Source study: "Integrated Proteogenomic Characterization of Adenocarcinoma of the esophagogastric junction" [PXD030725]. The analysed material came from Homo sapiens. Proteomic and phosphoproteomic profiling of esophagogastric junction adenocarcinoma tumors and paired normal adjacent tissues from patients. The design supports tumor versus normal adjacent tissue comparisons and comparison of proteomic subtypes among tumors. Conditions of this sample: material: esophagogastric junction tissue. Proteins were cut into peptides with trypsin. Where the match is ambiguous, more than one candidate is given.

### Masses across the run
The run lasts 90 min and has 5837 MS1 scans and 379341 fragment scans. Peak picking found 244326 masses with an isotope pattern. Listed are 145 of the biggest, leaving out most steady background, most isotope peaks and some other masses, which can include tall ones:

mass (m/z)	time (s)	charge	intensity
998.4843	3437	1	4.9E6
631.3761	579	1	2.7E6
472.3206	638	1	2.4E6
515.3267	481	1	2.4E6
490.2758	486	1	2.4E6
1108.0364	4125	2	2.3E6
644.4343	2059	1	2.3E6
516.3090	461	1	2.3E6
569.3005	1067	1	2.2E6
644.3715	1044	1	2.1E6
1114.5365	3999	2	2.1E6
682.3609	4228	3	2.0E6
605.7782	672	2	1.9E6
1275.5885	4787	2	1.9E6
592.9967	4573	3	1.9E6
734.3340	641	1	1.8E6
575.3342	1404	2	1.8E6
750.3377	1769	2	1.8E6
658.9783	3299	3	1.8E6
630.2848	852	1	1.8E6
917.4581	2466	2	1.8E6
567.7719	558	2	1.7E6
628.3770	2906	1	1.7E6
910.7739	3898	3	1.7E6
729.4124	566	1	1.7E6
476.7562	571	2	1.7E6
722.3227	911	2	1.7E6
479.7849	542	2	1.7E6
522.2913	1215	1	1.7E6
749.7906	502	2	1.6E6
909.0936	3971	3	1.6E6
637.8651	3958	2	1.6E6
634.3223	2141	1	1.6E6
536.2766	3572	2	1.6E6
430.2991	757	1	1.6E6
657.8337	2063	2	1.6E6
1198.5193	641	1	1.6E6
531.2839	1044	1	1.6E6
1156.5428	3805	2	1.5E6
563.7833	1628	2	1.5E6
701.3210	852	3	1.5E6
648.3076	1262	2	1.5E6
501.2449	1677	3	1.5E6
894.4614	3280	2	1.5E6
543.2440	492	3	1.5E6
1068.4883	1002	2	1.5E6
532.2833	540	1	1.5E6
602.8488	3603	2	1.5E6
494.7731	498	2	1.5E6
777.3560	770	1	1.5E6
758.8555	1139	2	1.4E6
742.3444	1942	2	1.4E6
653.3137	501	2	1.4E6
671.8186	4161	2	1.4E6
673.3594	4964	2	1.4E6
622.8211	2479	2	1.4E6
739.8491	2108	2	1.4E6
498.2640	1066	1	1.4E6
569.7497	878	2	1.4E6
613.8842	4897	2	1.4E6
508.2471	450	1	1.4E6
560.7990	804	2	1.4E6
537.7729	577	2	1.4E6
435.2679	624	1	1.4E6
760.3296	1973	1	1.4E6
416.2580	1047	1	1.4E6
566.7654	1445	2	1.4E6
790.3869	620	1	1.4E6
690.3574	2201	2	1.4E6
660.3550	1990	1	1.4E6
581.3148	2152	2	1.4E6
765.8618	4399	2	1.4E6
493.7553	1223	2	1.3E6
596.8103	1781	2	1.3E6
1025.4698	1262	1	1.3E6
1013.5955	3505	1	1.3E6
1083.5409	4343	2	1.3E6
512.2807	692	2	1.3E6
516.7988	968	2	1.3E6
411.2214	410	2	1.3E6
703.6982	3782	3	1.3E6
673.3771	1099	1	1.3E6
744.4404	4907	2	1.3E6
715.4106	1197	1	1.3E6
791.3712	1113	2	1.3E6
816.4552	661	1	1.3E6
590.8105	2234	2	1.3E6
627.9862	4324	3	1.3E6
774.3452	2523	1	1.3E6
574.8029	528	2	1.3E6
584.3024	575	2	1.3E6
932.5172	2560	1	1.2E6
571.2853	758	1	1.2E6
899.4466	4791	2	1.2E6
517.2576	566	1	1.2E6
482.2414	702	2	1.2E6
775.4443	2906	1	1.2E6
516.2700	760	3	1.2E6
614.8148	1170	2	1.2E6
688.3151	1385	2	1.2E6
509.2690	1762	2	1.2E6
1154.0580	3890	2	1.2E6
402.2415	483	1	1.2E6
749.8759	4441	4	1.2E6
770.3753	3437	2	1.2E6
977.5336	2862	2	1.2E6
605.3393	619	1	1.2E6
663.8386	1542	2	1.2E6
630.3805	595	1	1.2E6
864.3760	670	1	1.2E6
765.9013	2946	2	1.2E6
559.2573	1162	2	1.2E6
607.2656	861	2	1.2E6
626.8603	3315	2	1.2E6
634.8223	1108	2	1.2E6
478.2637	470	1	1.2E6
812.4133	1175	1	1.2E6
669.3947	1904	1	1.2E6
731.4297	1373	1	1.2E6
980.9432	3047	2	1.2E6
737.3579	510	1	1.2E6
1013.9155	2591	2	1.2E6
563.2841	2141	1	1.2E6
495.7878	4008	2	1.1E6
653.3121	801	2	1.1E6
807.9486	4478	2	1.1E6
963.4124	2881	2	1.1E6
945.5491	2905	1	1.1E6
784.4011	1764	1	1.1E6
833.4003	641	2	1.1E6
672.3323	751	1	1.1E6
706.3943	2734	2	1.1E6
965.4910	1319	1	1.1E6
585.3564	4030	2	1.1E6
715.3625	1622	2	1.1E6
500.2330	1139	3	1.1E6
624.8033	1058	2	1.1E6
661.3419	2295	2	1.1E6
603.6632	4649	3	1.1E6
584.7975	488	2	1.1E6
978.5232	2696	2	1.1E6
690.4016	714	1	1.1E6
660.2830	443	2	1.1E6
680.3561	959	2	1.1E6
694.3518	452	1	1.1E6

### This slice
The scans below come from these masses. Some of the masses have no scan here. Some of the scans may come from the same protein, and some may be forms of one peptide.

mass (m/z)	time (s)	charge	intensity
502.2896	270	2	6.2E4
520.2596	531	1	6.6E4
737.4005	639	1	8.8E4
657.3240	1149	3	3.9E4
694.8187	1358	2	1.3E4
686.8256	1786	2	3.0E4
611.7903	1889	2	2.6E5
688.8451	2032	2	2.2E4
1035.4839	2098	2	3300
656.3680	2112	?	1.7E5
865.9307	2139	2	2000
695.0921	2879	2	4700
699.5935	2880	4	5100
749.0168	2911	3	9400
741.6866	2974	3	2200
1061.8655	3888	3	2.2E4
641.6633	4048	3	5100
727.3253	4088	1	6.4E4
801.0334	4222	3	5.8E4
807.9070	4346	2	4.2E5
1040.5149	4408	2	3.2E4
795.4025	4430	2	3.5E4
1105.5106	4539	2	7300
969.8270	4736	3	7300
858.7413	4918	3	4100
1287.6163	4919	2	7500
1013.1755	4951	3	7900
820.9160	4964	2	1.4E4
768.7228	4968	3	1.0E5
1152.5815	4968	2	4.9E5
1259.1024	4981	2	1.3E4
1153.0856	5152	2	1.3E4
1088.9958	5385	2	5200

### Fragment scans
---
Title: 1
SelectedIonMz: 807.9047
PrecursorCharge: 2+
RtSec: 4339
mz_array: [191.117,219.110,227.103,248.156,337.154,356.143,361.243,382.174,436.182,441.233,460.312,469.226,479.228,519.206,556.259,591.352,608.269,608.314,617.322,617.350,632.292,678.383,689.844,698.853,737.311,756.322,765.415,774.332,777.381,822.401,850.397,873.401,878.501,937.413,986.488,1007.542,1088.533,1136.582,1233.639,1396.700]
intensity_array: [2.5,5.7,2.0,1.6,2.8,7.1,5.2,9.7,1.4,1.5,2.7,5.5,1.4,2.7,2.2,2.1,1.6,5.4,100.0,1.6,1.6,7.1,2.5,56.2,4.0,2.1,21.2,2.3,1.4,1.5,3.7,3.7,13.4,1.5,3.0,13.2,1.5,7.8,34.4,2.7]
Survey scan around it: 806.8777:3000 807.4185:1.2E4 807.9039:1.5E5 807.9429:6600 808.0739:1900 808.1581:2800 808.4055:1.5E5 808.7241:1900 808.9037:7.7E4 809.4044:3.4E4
Best match: AFYPEEISSMVLTK, probability 99%
From: Heat shock 70 kDa protein 1A (HSPA1A, P0DMV8) (or a close relative)
Annotation: 191.117 = a2 | 219.110 = b2 | 227.103 = int PE | 248.156 = y2 | 356.143 = int PEE | 361.243 = y3 | 382.174 = b3 | 460.312 = y4 | 469.226 = int PEEI | 479.228 = b4 | 519.206 = int YPEE | 556.259 = int PEEIS | 591.352 = y5 | 608.269 = b5 | 608.314 = y11-18(2+) | 617.322 = y11(2+) | 678.383 = y6 | 689.844 = y12-18(2+) | 698.853 = y12(2+) | 737.311 = b6 | 765.415 = y7 | 822.401 = a7 | 850.397 = b7 | 878.501 = y8 | 1007.542 = y9 | 1136.582 = y10 | 1233.639 = y11 | 1396.700 = y12

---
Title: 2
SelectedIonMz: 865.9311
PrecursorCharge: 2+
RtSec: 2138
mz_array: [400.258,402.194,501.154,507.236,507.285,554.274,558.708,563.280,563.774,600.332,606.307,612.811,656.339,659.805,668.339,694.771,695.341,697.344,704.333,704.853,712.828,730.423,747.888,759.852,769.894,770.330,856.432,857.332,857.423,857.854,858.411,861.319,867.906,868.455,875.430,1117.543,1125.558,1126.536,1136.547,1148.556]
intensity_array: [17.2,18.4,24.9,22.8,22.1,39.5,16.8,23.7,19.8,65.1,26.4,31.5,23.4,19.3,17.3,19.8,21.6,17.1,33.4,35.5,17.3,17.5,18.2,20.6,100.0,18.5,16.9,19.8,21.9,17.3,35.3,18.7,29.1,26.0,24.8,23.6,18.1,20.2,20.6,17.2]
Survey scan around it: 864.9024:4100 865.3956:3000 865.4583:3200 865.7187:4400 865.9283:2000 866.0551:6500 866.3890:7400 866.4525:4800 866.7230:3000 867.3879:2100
Best match: ASVHSVSAEGTVVSNLSS, probability 60%
From: Intraflagellar transport protein 25 homolog (IFT25, Q9Y547), if the peptide is right
Annotation: 402.194 = y4-18 | 507.236 = y5 | 554.274 = b12-18(2+) | 563.280 = b12(2+) | 606.307 = y6 | 612.811 = b13(2+) | 656.339 = b14(2+) | 668.339 = b7 | 704.333 = b15-18(2+) | 704.853 = b15-17(2+) | 769.894 = b16(2+) | 857.423 = parent-17(2+) | 1125.558 = b12

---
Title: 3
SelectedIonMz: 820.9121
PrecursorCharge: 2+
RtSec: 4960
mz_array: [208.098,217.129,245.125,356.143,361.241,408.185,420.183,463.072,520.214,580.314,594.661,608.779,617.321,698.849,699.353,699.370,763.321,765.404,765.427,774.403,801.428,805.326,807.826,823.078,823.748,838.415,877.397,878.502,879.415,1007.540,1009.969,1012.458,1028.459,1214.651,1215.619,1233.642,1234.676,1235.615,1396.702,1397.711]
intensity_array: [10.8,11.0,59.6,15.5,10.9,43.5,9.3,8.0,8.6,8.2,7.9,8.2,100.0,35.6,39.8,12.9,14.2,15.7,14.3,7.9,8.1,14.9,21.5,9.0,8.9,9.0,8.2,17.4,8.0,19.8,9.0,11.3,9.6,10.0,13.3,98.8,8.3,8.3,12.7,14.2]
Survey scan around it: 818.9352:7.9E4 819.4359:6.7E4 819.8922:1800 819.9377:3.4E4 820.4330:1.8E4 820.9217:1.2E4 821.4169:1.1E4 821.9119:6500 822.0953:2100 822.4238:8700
Best match: (+26.02)-AFYPEEISSMVLTK, probability 40%
From: Heat shock 70 kDa protein 1A (HSPA1A, P0DMV8) (or a close relative), if the peptide is right
Annotation: 245.125 = b2 | 356.143 = int PEE | 361.241 = y3 | 408.185 = b3 | 617.321 = y11(2+) | 698.849 = y12(2+) | 699.353 = y12(2+) isotope | 763.321 = b6 | 765.427 = y7 | 878.502 = y8 | 1007.540 = y9 | 1215.619 = y11-18 | 1233.642 = y11 | 1396.702 = y12 | 1397.711 = y12 isotope

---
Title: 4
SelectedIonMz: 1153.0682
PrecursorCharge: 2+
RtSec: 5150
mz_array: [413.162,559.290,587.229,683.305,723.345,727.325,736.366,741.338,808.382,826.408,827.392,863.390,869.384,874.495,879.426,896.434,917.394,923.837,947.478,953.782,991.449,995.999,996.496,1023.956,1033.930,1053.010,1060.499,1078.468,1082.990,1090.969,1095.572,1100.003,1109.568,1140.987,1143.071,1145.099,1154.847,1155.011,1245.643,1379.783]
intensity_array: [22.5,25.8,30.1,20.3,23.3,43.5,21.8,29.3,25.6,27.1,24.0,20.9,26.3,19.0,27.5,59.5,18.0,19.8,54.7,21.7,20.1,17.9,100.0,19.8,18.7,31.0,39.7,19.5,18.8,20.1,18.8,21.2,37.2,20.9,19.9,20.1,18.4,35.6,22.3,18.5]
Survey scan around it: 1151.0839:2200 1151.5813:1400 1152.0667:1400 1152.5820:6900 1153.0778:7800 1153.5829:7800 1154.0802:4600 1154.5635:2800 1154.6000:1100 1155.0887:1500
Best match: no confident match

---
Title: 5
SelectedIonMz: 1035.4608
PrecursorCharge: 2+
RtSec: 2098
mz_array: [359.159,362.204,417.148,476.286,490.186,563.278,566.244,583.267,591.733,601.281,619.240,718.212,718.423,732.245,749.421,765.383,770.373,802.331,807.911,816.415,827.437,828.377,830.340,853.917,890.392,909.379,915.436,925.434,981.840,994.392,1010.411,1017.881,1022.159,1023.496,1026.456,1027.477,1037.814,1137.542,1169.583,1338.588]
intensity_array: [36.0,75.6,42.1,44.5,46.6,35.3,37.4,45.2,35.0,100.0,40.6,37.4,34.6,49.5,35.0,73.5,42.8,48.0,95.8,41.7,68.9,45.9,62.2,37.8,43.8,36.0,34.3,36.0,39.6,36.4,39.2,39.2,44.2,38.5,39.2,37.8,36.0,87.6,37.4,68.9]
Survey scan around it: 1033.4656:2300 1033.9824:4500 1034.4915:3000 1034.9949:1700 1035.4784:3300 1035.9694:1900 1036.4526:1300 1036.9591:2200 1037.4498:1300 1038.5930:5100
Best match: TQEELMNSNQMSSDLSQK, probability 90%
From: Golgin subfamily A member 1 (GOLGA1, Q92805)
Annotation: 359.159 = b3 | 362.204 = y3 | 583.267 = b5-18 | 601.281 = b5 | 1023.496 = y9 | 1026.456 = parent-18(2+) | 1137.542 = y10 | 1338.588 = y12

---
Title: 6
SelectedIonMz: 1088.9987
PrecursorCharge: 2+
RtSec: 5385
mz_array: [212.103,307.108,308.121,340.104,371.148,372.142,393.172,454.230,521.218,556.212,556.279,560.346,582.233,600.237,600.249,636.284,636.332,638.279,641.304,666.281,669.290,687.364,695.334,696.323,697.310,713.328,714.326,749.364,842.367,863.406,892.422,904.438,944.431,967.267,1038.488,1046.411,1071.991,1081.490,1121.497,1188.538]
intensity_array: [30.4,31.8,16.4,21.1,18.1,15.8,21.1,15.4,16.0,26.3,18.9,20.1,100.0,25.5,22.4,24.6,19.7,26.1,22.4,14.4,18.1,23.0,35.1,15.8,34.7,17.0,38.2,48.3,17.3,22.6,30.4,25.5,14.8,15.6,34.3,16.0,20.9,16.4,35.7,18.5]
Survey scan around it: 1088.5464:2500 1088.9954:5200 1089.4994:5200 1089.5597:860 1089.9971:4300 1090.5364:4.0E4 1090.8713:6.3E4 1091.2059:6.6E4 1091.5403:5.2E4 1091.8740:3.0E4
Best match: C(+57.02)VQQ(-17.03)TIETIEENIGWMDK, probability 20% / C(+57.02)VQ(-17.03)QTIETIEENIGWMDK, probability 20%
The doubt is over which residue is modified.
From: Endoplasmic reticulum aminopeptidase 1 (ERAP1, Q9NZ08), if the peptide is right
Annotation (best match): 454.230 = int QQ(-17.03)TI | 582.233 = b5-18 | 600.249 = b5 | 636.284 = y5 | 713.328 = b6 | 749.364 = y6 | 842.367 = b7 | 863.406 = y7 | 1038.488 = b9-18 | 1121.497 = y9

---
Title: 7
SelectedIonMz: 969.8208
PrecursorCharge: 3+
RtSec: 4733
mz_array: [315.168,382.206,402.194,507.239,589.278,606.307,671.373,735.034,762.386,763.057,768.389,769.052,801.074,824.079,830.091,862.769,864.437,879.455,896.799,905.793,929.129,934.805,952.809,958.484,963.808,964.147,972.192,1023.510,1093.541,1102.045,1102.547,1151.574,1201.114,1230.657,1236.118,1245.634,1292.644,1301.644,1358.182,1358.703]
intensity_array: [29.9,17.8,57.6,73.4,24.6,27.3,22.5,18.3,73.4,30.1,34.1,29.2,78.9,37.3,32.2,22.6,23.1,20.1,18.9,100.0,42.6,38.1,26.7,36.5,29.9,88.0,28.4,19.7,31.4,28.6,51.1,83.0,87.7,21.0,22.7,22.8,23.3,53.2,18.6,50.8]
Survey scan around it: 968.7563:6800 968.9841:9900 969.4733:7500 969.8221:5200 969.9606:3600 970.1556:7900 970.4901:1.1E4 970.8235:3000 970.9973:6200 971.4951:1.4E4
Best match: FIIVSAFDHFASVHSVSAEGTVVSNLSS, probability 90%
From: Intraflagellar transport protein 25 homolog (IFT25, Q9Y547)
Annotation: 402.194 = y4-18 | 507.239 = y5 | 589.278 = y6-17 | 606.307 = y6 | 879.455 = b16(2+) | 958.484 = b18(2+) | 963.808 = parent-18(3+) | 964.147 = parent-17(3+) | 1102.045 = b21(2+) | 1102.547 = b21(2+) isotope | 1151.574 = b22(2+) | 1201.114 = b23(2+) | 1292.644 = b25-18(2+) | 1301.644 = b25(2+) | 1358.182 = b26(2+)

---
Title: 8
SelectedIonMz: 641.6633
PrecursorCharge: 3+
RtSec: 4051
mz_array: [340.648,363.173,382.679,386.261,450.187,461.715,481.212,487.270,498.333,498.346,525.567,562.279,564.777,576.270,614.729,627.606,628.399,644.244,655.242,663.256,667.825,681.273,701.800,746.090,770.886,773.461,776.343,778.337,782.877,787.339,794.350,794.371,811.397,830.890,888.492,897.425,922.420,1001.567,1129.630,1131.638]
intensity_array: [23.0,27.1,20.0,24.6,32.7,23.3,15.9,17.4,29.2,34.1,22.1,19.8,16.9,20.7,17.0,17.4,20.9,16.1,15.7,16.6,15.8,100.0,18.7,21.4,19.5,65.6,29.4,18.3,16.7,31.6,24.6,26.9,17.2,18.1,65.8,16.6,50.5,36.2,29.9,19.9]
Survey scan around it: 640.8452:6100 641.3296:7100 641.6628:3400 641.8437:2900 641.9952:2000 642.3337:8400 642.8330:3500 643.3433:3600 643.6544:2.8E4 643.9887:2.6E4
Best match: PHQC(+57.02)GTIQLDFQLPLR, probability 90%
From: Threonine--tRNA ligase, mitochondrial (TARS2, Q9BW92)
Annotation: 363.173 = b3 | 461.715 = b8(2+) | 498.346 = y4 | 663.256 = b6-18 | 681.273 = b6 | 773.461 = y6 | 776.343 = b7-18 | 794.371 = b7 | 888.492 = y7 | 922.420 = b8 | 1001.567 = y8 | 1129.630 = y9

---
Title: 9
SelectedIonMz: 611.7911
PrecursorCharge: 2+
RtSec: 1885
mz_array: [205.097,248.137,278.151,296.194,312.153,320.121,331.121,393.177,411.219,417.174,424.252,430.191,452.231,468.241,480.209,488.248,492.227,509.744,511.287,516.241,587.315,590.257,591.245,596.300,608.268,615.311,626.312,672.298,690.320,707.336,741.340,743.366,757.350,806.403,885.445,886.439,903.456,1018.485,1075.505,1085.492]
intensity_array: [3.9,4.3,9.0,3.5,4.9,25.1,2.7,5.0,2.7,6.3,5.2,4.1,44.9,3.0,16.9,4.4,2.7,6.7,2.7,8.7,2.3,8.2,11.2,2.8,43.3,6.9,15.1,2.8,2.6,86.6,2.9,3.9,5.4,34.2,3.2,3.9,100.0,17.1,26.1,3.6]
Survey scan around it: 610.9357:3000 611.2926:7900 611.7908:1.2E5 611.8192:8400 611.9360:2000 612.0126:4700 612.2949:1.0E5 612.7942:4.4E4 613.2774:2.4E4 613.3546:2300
Best match: FGDPVVQSDMK, probability 99%
From: Heat shock 70 kDa protein 1A (HSPA1A, P0DMV8)
Annotation: 205.097 = b2 | 278.151 = y2 | 296.194 = int PVV | 312.153 = int DPV | 320.121 = b3 | 331.121 = int QSD | 393.177 = y3 | 411.219 = int DPVV | 417.174 = b4 | 424.252 = int PVVQ | 430.191 = int VQSD | 452.231 = y8(2+) | 480.209 = y4 | 488.248 = a5 | 509.744 = y9(2+) | 511.287 = int PVVQS | 516.241 = b5 | 587.315 = a6 | 590.257 = y5-18 | 591.245 = y5-17 | 608.268 = y5 | 615.311 = b6 | 626.312 = int PVVQSD | 707.336 = y6 | 743.366 = b7 | 806.403 = y7 | 885.445 = y8-18 | 886.439 = y8-17 | 903.456 = y8 | 1018.485 = y9 | 1075.505 = y10

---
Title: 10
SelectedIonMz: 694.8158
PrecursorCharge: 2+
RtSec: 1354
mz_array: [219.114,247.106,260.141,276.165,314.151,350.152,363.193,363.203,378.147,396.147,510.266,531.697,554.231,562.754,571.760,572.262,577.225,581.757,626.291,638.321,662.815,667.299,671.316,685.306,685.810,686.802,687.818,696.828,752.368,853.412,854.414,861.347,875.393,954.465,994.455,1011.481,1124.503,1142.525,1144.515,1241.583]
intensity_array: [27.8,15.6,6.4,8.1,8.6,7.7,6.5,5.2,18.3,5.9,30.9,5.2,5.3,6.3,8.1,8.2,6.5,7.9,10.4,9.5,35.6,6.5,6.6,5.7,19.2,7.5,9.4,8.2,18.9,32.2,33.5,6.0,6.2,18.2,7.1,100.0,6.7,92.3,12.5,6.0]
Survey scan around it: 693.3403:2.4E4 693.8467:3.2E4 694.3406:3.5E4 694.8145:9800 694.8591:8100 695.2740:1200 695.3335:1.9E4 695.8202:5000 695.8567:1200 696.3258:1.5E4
Best match: M(+15.99)VMGTTNQFSTR, probability 99%
From: Endoplasmic reticulum aminopeptidase 1 (ERAP1, Q9NZ08)
Annotation: 219.114 = a2 | 276.165 = y2 | 314.151 = b3-64 | 350.152 = a3 | 363.203 = y3 | 378.147 = b3 | 510.266 = y4 | 562.754 = y10-18(2+) | 571.760 = y10(2+) | 572.262 = y10(2+) isotope | 638.321 = y5 | 662.815 = parent-64(2+) | 685.810 = parent-18(2+) | 752.368 = y6 | 853.412 = y7 | 854.414 = y7 isotope | 861.347 = b8-18 | 954.465 = y8 | 994.455 = y9-17 | 1011.481 = y9 | 1124.503 = y10-18 | 1142.525 = y10 | 1241.583 = y11

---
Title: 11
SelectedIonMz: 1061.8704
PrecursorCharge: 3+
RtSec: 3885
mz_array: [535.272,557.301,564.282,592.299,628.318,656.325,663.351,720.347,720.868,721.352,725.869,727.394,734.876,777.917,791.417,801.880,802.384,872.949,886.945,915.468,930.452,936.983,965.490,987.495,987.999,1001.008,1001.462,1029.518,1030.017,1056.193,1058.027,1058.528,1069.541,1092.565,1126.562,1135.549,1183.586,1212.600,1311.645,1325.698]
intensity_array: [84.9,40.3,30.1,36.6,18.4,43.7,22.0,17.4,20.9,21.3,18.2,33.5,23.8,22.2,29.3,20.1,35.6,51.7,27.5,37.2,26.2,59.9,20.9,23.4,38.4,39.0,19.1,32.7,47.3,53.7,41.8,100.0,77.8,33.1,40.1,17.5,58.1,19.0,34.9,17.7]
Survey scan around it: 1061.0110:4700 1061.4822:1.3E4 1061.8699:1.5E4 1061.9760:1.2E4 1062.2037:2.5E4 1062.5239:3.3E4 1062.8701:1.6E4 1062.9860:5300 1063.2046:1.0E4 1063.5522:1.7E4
Best match: KELEQVC(+57.02)NPIISGLYQGAGGPGPGGFGAQGPK, probability 90%
From: Heat shock 70 kDa protein 1A (HSPA1A, P0DMV8)
Annotation: 535.272 = y12(2+) | 557.301 = y6 | 592.299 = y14(2+) | 656.325 = y16(2+) | 720.347 = y17(2+) | 725.869 = b13-18(2+) | 727.394 = b6 | 734.876 = b13(2+) | 791.417 = b14(2+) | 801.880 = y18(2+) | 802.384 = y18(2+) isotope | 872.949 = b15(2+) | 886.945 = y20(2+) | 915.468 = y10 | 930.452 = y21(2+) | 936.983 = b16(2+) | 965.490 = b17(2+) | 1001.008 = b18(2+) | 1001.462 = b8 | 1029.518 = b19(2+) | 1030.017 = b19(2+) isotope | 1056.193 = parent-17(3+) | 1058.027 = b20(2+) | 1058.528 = b20(2+) isotope | 1069.541 = y12 | 1126.562 = y13 | 1183.586 = y14 | 1311.645 = y16

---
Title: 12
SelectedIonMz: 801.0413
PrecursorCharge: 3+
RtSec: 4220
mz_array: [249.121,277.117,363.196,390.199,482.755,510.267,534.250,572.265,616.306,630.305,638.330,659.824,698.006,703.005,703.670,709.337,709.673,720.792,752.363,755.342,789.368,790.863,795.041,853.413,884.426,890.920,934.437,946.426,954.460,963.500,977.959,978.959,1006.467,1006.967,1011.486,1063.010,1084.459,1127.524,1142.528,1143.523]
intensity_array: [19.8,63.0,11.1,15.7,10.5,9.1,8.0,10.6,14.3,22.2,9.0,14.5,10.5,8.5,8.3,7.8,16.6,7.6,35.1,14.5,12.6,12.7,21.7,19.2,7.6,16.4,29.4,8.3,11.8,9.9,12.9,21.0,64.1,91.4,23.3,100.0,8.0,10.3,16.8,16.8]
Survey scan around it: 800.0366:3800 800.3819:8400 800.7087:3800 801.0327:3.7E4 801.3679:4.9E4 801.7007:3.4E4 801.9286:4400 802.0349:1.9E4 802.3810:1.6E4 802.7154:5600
Compared with scan 10, the neutral mass is about 1012.49 Da heavier. Recurring here: that scan's y3, y4, y5, y6, y7, y8, y9 and y10.
Best match: FELGSSSIAHMVMGTTNQFSTR, probability 99%
From: Endoplasmic reticulum aminopeptidase 1 (ERAP1, Q9NZ08)
Annotation: 249.121 = a2 | 277.117 = b2 | 363.196 = y3 | 390.199 = b3 | 510.267 = y4 | 534.250 = b5 | 630.305 = b12(2+) | 638.330 = y5 | 752.363 = y6 | 755.342 = y13(2+) | 790.863 = y14(2+) | 795.041 = parent-18(3+) | 853.413 = y7 | 890.920 = y16(2+) | 934.437 = y17(2+) | 946.426 = b18(2+) | 954.460 = y8 | 977.959 = y18(2+) | 1006.467 = y19(2+) | 1006.967 = y19(2+) isotope | 1011.486 = y9 | 1063.010 = y20(2+) | 1127.524 = y21(2+) | 1142.528 = y10 | 1143.523 = y10 isotope

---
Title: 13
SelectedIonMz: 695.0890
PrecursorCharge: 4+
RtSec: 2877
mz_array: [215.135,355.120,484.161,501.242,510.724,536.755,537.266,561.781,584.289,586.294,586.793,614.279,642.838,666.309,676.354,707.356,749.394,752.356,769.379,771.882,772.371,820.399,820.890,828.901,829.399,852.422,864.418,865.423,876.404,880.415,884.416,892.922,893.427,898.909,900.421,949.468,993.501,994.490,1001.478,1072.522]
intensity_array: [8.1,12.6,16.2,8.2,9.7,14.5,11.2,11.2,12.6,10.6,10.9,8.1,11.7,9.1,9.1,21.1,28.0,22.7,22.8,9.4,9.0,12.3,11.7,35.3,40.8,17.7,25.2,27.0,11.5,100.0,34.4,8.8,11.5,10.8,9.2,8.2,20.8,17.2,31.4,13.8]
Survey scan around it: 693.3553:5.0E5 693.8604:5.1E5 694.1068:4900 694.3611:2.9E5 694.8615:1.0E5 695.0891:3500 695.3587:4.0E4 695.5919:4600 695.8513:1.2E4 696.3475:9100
Best match: DLVHTEGQLQNEEIVAHDGSAT(-18.01)YLR, probability 50% / DLVHTEGQLQNEEIVAHDGS(-18.01)ATYLR, probability 35%
The doubt is over which residue is modified.
From: Intraflagellar transport protein 25 homolog (IFT25, Q9Y547)
Annotation (best match): 501.242 = y9(2+) | 536.755 = y10(2+) | 586.294 = y11(2+) | 586.793 = y11(2+) isotope | 642.838 = y12(2+) | 707.356 = y13(2+) | 749.394 = y7 | 752.356 = b7 | 771.882 = y14(2+) | 828.901 = y15(2+) | 829.399 = y15(2+) isotope | 852.422 = a8 | 864.418 = y8 | 865.423 = y8 isotope | 880.415 = b8 | 884.416 = y16-17(2+) | 892.922 = y16(2+) | 893.427 = y16(2+) isotope | 949.468 = y17(2+) | 993.501 = b9 | 1001.478 = y9 | 1072.522 = y10

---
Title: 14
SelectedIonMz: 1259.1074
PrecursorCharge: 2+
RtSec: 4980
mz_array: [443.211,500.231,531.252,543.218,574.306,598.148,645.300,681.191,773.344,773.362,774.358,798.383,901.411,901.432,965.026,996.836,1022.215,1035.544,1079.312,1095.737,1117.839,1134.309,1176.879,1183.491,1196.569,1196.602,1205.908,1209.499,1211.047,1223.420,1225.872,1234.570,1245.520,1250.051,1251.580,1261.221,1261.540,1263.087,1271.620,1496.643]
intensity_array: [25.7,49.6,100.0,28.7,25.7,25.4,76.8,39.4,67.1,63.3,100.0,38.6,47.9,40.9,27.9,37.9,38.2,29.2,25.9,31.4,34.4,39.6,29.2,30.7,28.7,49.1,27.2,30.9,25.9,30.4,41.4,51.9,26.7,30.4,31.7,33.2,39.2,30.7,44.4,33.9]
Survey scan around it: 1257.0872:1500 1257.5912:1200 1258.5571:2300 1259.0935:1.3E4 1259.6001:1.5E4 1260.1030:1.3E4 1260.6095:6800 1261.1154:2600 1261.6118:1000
Best match: ELEQVC(+57.02)NPIISGLYQGAGGPGPGGF, probability 90%
From: Heat shock 70 kDa protein 1A (HSPA1A, P0DMV8)
Annotation: 500.231 = b4 | 531.252 = y6 | 645.300 = y8 | 773.362 = y10 | 901.411 = y11 | 1196.602 = b10 | 1234.570 = y14

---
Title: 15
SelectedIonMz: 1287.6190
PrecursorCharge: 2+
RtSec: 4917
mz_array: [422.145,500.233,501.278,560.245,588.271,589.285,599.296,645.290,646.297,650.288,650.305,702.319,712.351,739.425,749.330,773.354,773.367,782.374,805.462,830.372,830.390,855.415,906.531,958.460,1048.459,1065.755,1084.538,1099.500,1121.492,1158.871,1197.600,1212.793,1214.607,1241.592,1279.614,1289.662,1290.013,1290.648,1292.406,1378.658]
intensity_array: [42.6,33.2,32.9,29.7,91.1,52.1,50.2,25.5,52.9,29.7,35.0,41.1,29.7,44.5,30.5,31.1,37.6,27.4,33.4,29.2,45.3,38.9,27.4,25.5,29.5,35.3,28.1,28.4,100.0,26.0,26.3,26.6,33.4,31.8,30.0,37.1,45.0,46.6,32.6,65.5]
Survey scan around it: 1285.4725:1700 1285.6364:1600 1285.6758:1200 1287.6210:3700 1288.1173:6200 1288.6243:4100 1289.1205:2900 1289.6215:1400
Relative to scan 14, this peptide measures about 57.02 Da heavier. Recurring here: that scan's b4. Shifted by that mass: scan 14's y6 to 588.271 (y7 here), y8 to 702.319 (y9 here), y10 to 830.372 (y11 here).
Best match: ELEQVC(+57.02)NPIISGLYQGAGGPGPGGFG, probability 90%
From: Heat shock 70 kDa protein 1A (HSPA1A, P0DMV8)
Annotation: 500.233 = b4 | 588.271 = y7 | 599.296 = b5 | 645.290 = y8 | 702.319 = y9 | 773.354 = y10 | 830.372 = y11 | 1121.492 = y13 | 1378.658 = y16

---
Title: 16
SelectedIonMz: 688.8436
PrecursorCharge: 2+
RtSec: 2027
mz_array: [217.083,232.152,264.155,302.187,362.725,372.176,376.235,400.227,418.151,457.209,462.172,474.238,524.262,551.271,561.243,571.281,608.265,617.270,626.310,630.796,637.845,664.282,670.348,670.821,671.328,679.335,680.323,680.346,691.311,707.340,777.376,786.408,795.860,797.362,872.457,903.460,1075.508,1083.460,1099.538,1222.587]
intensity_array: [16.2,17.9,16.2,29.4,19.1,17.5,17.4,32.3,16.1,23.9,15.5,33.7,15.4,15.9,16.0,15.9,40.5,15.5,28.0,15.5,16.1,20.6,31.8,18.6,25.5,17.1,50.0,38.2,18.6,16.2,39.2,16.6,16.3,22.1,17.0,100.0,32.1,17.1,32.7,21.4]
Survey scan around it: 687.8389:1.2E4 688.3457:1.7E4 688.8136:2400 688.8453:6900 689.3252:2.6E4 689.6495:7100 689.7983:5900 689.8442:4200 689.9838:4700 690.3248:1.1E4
Best match: (+26.02)-KFGDPVVQSDMK, probability 45%
From: Heat shock 70 kDa protein 1A (HSPA1A, P0DMV8), if the peptide is right
Annotation: 302.187 = b2 | 457.209 = b4-17 | 474.238 = b4 | 571.281 = b5 | 608.265 = y5 | 626.310 = int PVVQSD | 670.348 = b6 | 680.323 = parent-17(2+) | 707.340 = y6 | 903.460 = y8 | 1075.508 = y10 | 1099.538 = b10 | 1222.587 = y11

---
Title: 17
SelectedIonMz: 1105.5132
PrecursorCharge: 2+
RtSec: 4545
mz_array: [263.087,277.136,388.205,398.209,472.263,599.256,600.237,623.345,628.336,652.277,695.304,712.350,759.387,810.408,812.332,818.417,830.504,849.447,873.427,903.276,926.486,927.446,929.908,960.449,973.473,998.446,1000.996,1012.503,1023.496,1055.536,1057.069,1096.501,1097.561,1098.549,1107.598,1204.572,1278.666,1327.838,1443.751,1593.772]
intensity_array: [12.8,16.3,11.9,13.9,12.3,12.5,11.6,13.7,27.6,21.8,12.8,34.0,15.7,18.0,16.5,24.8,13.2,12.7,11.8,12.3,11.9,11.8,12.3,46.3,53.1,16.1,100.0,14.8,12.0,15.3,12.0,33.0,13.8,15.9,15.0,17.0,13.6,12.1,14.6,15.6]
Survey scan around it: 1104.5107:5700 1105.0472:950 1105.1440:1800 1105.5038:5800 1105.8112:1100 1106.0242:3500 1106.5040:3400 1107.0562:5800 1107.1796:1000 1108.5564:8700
Best match: C(+57.02)VQQTIETIEENIGWM(+15.99)DK, probability 60%
From: Endoplasmic reticulum aminopeptidase 1 (ERAP1, Q9NZ08), if the peptide is right
Annotation: 599.256 = b5-18 | 600.237 = b5-17 | 652.277 = y5 | 712.350 = b6-18 | 960.449 = b8 | 1055.536 = b9-18 | 1096.501 = parent-18(2+) | 1593.772 = y13

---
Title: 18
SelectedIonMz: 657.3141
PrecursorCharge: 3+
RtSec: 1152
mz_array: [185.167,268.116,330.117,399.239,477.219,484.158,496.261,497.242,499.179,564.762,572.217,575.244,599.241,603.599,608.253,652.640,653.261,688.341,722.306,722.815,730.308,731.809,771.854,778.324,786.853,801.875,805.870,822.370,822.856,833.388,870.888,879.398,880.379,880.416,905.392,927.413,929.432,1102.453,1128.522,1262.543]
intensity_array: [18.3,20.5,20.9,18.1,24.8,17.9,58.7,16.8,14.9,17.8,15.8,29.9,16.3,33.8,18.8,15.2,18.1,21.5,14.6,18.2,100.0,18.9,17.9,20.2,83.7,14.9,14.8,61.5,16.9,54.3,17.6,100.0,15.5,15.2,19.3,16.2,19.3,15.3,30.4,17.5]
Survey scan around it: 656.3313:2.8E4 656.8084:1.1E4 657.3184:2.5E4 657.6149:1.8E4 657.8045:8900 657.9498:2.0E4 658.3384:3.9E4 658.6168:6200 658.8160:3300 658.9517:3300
Best match: LVNALSEDTGHSSYPSHR, probability 90%
From: Chemerin-like receptor 1 (CMKLR1, Q99788)
Annotation: 185.167 = a2 | 477.219 = y8-17(2+) | 496.261 = y4 | 564.762 = y10(2+) | 730.308 = y13(2+) | 786.853 = y14(2+) | 822.370 = y15(2+) | 833.388 = y7 | 870.888 = y16-17(2+) | 879.398 = y16(2+) | 1128.522 = y10

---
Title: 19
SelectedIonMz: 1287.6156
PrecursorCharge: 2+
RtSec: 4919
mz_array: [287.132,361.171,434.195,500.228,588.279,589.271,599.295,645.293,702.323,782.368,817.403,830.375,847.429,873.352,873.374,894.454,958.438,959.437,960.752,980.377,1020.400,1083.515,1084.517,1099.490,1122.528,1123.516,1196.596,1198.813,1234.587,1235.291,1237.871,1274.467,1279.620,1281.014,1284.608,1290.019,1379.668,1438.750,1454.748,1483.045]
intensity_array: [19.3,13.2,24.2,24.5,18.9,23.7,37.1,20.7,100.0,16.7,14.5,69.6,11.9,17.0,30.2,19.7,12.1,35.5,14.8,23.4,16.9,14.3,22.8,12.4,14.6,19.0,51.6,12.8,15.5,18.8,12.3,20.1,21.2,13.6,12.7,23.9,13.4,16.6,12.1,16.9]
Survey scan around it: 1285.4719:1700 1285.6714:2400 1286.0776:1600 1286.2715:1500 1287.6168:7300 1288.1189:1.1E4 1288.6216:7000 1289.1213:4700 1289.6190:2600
Same precursor as scan 15 and at about the same time. Recurring here: scan 15's b4, b5, y7, y8, y9 and y11.
Best match: ELEQVC(+57.02)NPIISGLYQGAGGPGPGGFG, probability 90%
From: Heat shock 70 kDa protein 1A (HSPA1A, P0DMV8)
Annotation: 500.228 = b4 | 588.279 = y7 | 599.295 = b5 | 645.293 = y8 | 702.323 = y9 | 830.375 = y11 | 873.374 = b7 | 958.438 = y12 | 1083.515 = b9 | 1196.596 = b10 | 1234.587 = y14

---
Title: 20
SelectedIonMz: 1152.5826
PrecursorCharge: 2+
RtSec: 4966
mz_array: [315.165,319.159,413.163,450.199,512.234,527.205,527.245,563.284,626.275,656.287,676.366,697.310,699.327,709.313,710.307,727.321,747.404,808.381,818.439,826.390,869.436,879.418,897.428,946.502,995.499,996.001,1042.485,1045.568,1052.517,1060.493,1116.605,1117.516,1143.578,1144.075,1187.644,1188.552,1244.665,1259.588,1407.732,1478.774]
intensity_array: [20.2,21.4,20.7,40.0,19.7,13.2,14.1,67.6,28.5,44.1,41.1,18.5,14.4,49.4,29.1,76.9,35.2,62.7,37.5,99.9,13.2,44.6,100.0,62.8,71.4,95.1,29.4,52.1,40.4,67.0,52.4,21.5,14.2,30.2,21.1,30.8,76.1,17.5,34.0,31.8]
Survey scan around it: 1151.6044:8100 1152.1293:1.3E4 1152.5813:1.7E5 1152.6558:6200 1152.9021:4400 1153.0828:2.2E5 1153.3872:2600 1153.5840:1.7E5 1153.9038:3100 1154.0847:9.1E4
Best match: SINPDEAVAYGAAVQAAILMGDK, probability 99%
From: Heat shock 70 kDa protein 1A (HSPA1A, P0DMV8) (or a close relative)
Annotation: 315.165 = b3 | 319.159 = y3 | 413.163 = int PDEA | 450.199 = y4 | 512.234 = int PDEAV | 527.245 = b5 | 563.284 = y5 | 656.287 = b6 | 676.366 = y6 | 699.327 = a7 | 709.313 = b7-18 | 727.321 = b7 | 747.404 = y7 | 808.381 = b8-18 | 818.439 = y8 | 826.390 = b8 | 869.436 = a9 | 879.418 = b9-18 | 897.428 = b9 | 946.502 = y9 | 995.499 = y20(2+) | 996.001 = y20(2+) isotope | 1042.485 = b10-18 | 1045.568 = y10 | 1052.517 = y21(2+) | 1060.493 = b10 | 1116.605 = y11 | 1117.516 = b11 | 1143.578 = parent-18(2+) | 1144.075 = parent-17(2+) | 1187.644 = y12 | 1188.552 = b12 | 1244.665 = y13 | 1259.588 = b13 | 1407.732 = y14 | 1478.774 = y15

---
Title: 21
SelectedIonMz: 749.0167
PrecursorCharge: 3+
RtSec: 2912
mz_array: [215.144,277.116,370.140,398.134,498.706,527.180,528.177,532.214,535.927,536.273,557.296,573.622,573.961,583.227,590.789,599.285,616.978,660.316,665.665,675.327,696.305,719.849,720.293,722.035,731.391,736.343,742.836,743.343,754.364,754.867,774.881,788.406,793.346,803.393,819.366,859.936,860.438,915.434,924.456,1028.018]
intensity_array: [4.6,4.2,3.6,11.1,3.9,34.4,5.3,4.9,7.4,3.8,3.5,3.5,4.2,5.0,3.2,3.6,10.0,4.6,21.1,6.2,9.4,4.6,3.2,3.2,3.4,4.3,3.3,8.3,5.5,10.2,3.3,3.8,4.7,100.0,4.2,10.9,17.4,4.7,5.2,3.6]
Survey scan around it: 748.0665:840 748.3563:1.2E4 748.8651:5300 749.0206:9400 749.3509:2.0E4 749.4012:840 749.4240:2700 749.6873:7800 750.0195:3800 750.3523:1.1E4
Best match: C(+47.98)VFELPAENDKPHDVEINK, probability 40%
From: Vesicle-associated membrane protein-associated protein B/C (VAPB, O95292), if the peptide is right
Annotation: 277.116 = int FE | 370.140 = a3 | 398.134 = b3 | 527.180 = b4 | 665.665 = y17(3+) | 696.305 = b12(2+) | 743.343 = parent-17(3+) | 754.867 = y13(2+) | 803.393 = y14(2+) | 859.936 = y15(2+) | 860.438 = y15(2+) isotope | 924.456 = y16(2+)

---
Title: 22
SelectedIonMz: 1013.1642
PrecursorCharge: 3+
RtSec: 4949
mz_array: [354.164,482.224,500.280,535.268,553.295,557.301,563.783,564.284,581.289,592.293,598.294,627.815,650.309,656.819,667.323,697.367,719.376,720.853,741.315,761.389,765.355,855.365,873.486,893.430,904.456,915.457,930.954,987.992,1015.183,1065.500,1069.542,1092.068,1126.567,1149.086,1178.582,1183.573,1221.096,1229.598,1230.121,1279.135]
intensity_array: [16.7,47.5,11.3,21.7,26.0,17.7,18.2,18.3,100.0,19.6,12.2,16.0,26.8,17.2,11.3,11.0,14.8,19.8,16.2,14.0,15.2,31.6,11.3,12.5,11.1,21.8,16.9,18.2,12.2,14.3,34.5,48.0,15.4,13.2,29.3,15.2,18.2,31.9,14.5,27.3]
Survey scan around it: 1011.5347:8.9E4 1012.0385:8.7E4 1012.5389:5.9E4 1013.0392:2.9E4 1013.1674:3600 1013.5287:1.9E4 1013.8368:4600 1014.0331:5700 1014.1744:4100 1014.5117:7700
Relative to scan 11, this peptide measures about 146.12 Da lighter. Shared peaks include scan 11's y6, y10, y12, y12(2+), y13, y14 and y14(2+). Moved by the same mass: scan 11's b6 to 581.289 (b5 here).
Best match: (-18.01)-ELEQVC(+57.02)NPIISGLYQGAGGPGPGGFGAQGPK, probability 75%
From: Heat shock 70 kDa protein 1A (HSPA1A, P0DMV8), if the peptide is right
Annotation: 354.164 = b3 | 482.224 = b4 | 500.280 = y5 | 535.268 = y12(2+) | 553.295 = a5 | 557.301 = y6 | 563.783 = y13(2+) | 564.284 = y13(2+) isotope | 581.289 = b5 | 592.293 = y14(2+) | 627.815 = y15(2+) | 741.315 = b6 | 761.389 = y8 | 855.365 = b7 | 915.457 = y10 | 1065.500 = b9 | 1069.542 = y12 | 1092.068 = y24(2+) | 1126.567 = y13 | 1149.086 = y25(2+) | 1178.582 = b10 | 1183.573 = y14

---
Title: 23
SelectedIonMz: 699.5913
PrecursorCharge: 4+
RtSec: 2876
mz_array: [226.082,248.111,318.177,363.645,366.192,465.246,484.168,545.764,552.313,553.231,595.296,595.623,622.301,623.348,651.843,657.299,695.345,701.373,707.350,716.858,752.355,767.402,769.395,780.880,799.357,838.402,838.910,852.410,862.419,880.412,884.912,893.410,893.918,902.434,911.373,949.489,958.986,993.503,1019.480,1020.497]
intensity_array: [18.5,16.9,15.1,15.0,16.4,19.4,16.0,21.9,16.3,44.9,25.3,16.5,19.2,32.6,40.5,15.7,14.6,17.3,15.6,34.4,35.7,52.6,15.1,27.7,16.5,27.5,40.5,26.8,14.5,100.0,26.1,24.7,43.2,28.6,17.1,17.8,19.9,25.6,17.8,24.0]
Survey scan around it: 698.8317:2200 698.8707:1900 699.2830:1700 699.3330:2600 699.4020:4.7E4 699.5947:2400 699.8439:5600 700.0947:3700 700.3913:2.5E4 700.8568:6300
Best match: DLVHTEGQLQNEEIVAHDGSATYLR, probability 99%
From: Intraflagellar transport protein 25 homolog (IFT25, Q9Y547)
Annotation: 465.246 = b4 | 545.764 = y10(2+) | 552.313 = y4 | 595.296 = y11(2+) | 623.348 = y5 | 651.843 = y12(2+) | 695.345 = b6 | 707.350 = y13-18(2+) | 752.355 = b7 | 767.402 = y7 | 780.880 = y14(2+) | 880.412 = b8 | 893.410 = y16-17(2+) | 893.918 = y16-17(2+) isotope | 993.503 = b9 | 1019.480 = y9

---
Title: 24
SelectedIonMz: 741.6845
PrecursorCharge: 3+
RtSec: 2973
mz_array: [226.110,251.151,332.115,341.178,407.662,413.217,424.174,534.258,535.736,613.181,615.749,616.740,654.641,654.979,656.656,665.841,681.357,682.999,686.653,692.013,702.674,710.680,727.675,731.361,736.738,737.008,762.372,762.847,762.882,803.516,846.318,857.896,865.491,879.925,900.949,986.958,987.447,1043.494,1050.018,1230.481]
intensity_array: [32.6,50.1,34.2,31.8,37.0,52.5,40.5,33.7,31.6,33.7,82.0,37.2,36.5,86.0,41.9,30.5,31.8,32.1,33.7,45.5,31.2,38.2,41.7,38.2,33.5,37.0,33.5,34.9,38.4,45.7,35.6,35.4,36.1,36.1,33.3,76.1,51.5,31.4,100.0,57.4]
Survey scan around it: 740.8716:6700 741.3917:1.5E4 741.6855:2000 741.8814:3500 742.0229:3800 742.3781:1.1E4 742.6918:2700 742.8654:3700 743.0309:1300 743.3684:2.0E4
Best match: HITDTLALKPMNC(+57.02)PAHC(+57.02)LM, probability 80%
From: Threonine--tRNA ligase, mitochondrial (TARS2, Q9BW92), if the peptide is right
Annotation: 251.151 = b2 | 341.178 = b6(2+) | 615.749 = y10(2+) | 681.357 = b6 | 900.949 = b16(2+) | 986.958 = y17(2+) | 1043.494 = y18(2+) | 1230.481 = y10

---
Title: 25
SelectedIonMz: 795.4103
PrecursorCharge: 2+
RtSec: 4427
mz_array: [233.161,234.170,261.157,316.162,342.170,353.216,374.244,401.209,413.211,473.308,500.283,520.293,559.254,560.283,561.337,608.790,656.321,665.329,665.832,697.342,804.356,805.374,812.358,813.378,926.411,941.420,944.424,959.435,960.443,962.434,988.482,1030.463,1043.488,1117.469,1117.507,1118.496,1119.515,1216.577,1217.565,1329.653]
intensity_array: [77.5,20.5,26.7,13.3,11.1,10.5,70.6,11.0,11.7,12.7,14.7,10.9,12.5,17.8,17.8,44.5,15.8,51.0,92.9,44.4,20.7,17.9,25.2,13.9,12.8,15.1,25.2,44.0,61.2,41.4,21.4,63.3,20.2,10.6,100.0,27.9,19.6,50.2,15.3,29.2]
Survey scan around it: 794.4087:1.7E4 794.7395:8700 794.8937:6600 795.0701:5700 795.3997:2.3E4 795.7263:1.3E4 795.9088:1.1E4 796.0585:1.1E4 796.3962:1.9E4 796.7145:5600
Best match: FIIVSAFDHFASVH, probability 99%
From: Intraflagellar transport protein 25 homolog (IFT25, Q9Y547)
Annotation: 233.161 = a2 | 261.157 = b2 | 374.244 = b3 | 413.211 = y4 | 473.308 = b4 | 559.254 = y10(2+) | 560.283 = y5 | 608.790 = y11(2+) | 656.321 = y12-18(2+) | 665.329 = y12(2+) | 697.342 = y6 | 812.358 = y7 | 941.420 = y8-18 | 959.435 = y8 | 1030.463 = y9 | 1117.507 = y10 | 1216.577 = y11 | 1329.653 = y12

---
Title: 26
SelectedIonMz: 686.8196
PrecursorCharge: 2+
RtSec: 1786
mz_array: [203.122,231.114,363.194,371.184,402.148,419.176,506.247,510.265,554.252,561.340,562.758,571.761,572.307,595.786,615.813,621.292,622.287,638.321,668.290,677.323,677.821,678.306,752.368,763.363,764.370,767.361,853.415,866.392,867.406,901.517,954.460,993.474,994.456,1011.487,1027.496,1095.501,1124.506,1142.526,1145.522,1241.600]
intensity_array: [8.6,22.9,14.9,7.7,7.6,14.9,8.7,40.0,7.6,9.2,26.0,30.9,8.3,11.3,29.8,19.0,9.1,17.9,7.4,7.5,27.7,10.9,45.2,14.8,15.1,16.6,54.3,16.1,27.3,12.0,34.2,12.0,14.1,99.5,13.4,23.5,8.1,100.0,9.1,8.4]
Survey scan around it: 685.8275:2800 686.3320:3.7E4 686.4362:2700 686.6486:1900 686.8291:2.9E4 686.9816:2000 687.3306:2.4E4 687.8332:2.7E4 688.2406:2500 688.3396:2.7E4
Relative to scan 10, the neutral mass is about 15.99 Da lighter. The peaks in common include that scan's y5, y6, y7, y8, y9, y10, y10(2+) and y11.
Best match: MVMGTTNQFSTR, probability 99%
From: Endoplasmic reticulum aminopeptidase 1 (ERAP1, Q9NZ08)
Annotation: 203.122 = a2 | 231.114 = b2 | 363.194 = y3 | 419.176 = b4 | 506.247 = y9(2+) | 510.265 = y4 | 562.758 = y10-18(2+) | 571.761 = y10(2+) | 621.292 = y11(2+) | 638.321 = y5 | 677.821 = parent-18(2+) | 678.306 = parent-17(2+) | 752.368 = y6 | 853.415 = y7 | 954.460 = y8 | 993.474 = y9-18 | 994.456 = y9-17 | 1011.487 = y9 | 1124.506 = y10-18 | 1142.526 = y10 | 1241.600 = y11

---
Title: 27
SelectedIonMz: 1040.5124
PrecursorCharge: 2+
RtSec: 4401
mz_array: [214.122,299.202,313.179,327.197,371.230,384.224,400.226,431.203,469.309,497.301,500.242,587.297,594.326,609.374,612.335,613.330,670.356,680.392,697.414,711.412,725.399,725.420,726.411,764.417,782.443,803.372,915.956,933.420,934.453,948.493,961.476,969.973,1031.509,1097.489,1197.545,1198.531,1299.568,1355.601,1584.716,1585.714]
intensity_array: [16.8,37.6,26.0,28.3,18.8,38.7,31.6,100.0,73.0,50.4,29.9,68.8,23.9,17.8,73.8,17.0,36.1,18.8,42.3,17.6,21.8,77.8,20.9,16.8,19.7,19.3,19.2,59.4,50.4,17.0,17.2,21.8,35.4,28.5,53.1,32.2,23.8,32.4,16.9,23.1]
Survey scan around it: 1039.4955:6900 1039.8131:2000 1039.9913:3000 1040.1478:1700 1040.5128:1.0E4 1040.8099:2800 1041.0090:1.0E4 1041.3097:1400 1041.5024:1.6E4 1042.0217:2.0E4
Best match: AAAIGIDLGTTYSC(+57.02)VGVFQH, probability 99%
From: Heat shock 70 kDa protein 1A (HSPA1A, P0DMV8)
Annotation: 214.122 = b3 | 327.197 = b4 | 384.224 = b5 | 431.203 = y3 | 497.301 = b6 | 587.297 = y5 | 594.326 = b7-18 | 612.335 = b7 | 725.420 = b8 | 764.417 = b9-18 | 782.443 = b9 | 933.420 = y8 | 1031.509 = parent-18(2+) | 1197.545 = y10 | 1355.601 = y12

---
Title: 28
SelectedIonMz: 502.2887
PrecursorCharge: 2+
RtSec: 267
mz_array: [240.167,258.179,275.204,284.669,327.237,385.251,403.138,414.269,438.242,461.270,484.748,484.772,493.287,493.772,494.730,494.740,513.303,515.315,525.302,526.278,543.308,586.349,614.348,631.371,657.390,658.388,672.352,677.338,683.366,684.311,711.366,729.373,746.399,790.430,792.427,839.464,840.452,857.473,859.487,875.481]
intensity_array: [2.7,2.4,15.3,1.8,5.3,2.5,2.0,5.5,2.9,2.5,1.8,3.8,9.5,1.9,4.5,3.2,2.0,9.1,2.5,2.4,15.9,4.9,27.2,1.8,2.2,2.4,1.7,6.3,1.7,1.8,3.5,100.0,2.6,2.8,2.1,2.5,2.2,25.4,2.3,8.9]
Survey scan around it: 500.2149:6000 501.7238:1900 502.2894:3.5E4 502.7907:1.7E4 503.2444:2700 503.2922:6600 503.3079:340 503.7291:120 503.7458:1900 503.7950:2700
Best match: GK(+28.03)ISEADKK, probability 90%
From: Heat shock 70 kDa protein 1A (HSPA1A, P0DMV8)
Annotation: 258.179 = y2-17 | 275.204 = y2 | 327.237 = b3 | 414.269 = b4 | 461.270 = y4 | 493.287 = parent-18(2+) | 493.772 = parent-17(2+) | 515.315 = a5 | 525.302 = b5-18 | 526.278 = b5-17 | 543.308 = b5 | 586.349 = a6 | 614.348 = b6 | 677.338 = y6 | 711.366 = b7-18 | 729.373 = b7 | 790.430 = y7 | 839.464 = b8-18 | 840.452 = b8-17 | 857.473 = b8

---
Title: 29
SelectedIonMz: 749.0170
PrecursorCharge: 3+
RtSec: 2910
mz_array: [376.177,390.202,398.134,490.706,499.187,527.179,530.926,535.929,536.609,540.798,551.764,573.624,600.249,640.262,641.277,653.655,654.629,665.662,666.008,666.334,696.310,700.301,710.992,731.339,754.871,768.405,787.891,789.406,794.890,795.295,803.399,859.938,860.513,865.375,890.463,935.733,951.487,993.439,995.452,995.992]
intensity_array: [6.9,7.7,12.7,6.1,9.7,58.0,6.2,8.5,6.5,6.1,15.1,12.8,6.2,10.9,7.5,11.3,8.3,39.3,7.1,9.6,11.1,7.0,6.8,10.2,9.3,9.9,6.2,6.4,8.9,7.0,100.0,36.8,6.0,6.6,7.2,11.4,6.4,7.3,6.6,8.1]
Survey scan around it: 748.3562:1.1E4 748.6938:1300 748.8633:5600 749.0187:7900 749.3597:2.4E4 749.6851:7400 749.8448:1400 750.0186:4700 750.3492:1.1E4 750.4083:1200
Best match: C(+47.98)VFELPAENDKPHDVEINK, probability 40%
From: Vesicle-associated membrane protein-associated protein B/C (VAPB, O95292), if the peptide is right
Annotation: 390.202 = int FEL | 398.134 = b3 | 499.187 = a4 | 527.179 = b4 | 640.262 = b5 | 665.662 = y17(3+) | 696.310 = b12(2+) | 754.871 = y13(2+) | 794.890 = y14-17(2+) | 803.399 = y14(2+) | 859.938 = y15(2+) | 951.487 = y8

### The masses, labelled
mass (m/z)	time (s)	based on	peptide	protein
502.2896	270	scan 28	GK(+28.03)ISEADKK	HSPA1A
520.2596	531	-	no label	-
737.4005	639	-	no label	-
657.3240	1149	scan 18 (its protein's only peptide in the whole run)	LVNALSEDTGHSSYPSHR	CMKLR1 (rests on one peptide)
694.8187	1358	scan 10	M(+15.99)VMGTTNQFSTR	ERAP1
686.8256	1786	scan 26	MVMGTTNQFSTR	ERAP1
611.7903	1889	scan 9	FGDPVVQSDMK	HSPA1A
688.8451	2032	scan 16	(+26.02)-KFGDPVVQSDMK (only a guess)	HSPA1A, if the peptide is right
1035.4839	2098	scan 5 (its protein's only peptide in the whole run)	TQEELMNSNQMSSDLSQK	GOLGA1 (rests on one peptide)
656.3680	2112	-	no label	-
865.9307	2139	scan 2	ASVHSVSAEGTVVSNLSS (uncertain)	IFT25, if the peptide is right
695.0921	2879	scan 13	DLVHTEGQLQNEEIVAHDGSAT(-18.01)YLR (site uncertain)	IFT25
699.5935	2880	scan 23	DLVHTEGQLQNEEIVAHDGSATYLR	IFT25
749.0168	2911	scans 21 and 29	C(+47.98)VFELPAENDKPHDVEINK (only a guess)	VAPB, if the peptide is right
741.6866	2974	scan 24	HITDTLALKPMNC(+57.02)PAHC(+57.02)LM (uncertain)	TARS2, if the peptide is right
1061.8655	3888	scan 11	KELEQVC(+57.02)NPIISGLYQGAGGPGPGGFGAQGPK	HSPA1A
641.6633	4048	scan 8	PHQC(+57.02)GTIQLDFQLPLR	TARS2
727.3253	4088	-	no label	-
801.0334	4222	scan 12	FELGSSSIAHMVMGTTNQFSTR	ERAP1
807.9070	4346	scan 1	AFYPEEISSMVLTK	HSPA1A (or a close relative)
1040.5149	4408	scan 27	AAAIGIDLGTTYSC(+57.02)VGVFQH	HSPA1A
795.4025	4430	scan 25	FIIVSAFDHFASVH	IFT25
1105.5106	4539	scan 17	C(+57.02)VQQTIETIEENIGWM(+15.99)DK (uncertain)	ERAP1, if the peptide is right
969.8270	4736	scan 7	FIIVSAFDHFASVHSVSAEGTVVSNLSS	IFT25
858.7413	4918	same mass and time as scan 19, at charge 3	ELEQVC(+57.02)NPIISGLYQGAGGPGPGGFG	HSPA1A
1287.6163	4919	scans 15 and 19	ELEQVC(+57.02)NPIISGLYQGAGGPGPGGFG	HSPA1A
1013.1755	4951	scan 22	(-18.01)-ELEQVC(+57.02)NPIISGLYQGAGGPGPGGFGAQGPK (uncertain)	HSPA1A, if the peptide is right
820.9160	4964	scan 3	(+26.02)-AFYPEEISSMVLTK (only a guess)	HSPA1A (or a close relative), if the peptide is right
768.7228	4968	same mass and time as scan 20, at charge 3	SINPDEAVAYGAAVQAAILMGDK	HSPA1A (or a close relative)
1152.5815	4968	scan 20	SINPDEAVAYGAAVQAAILMGDK	HSPA1A (or a close relative)
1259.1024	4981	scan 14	ELEQVC(+57.02)NPIISGLYQGAGGPGPGGF	HSPA1A
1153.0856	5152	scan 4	no label	-
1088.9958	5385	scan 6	C(+57.02)VQQ(-17.03)TIETIEENIGWMDK (only a guess)	ERAP1, if the peptide is right

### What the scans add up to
- Scans 1, 9, 11, 14, 15, 19, 20, 27 and 28: 8 peptides of Heat shock 70 kDa protein 1A (HSPA1A, P0DMV8). These scans cover residues 4-23, 78-88, 113-126, 362-384, 560-568 and 597-628 of its 641 residues. 2 of the peptides could also come from a close relative. Scans 3, 16 and 22 may belong here too.
- Scans 7, 13, 23 and 25: 3 peptides of Intraflagellar transport protein 25 homolog (IFT25, Q9Y547). These scans cover residues 92-144 of its 144 residues. Scan 2 may belong here too.
- Scans 10, 12 and 26: 2 peptides of Endoplasmic reticulum aminopeptidase 1 (ERAP1, Q9NZ08). These scans cover residues 864-885 of its 941 residues. Scans 6 and 17 may belong here too.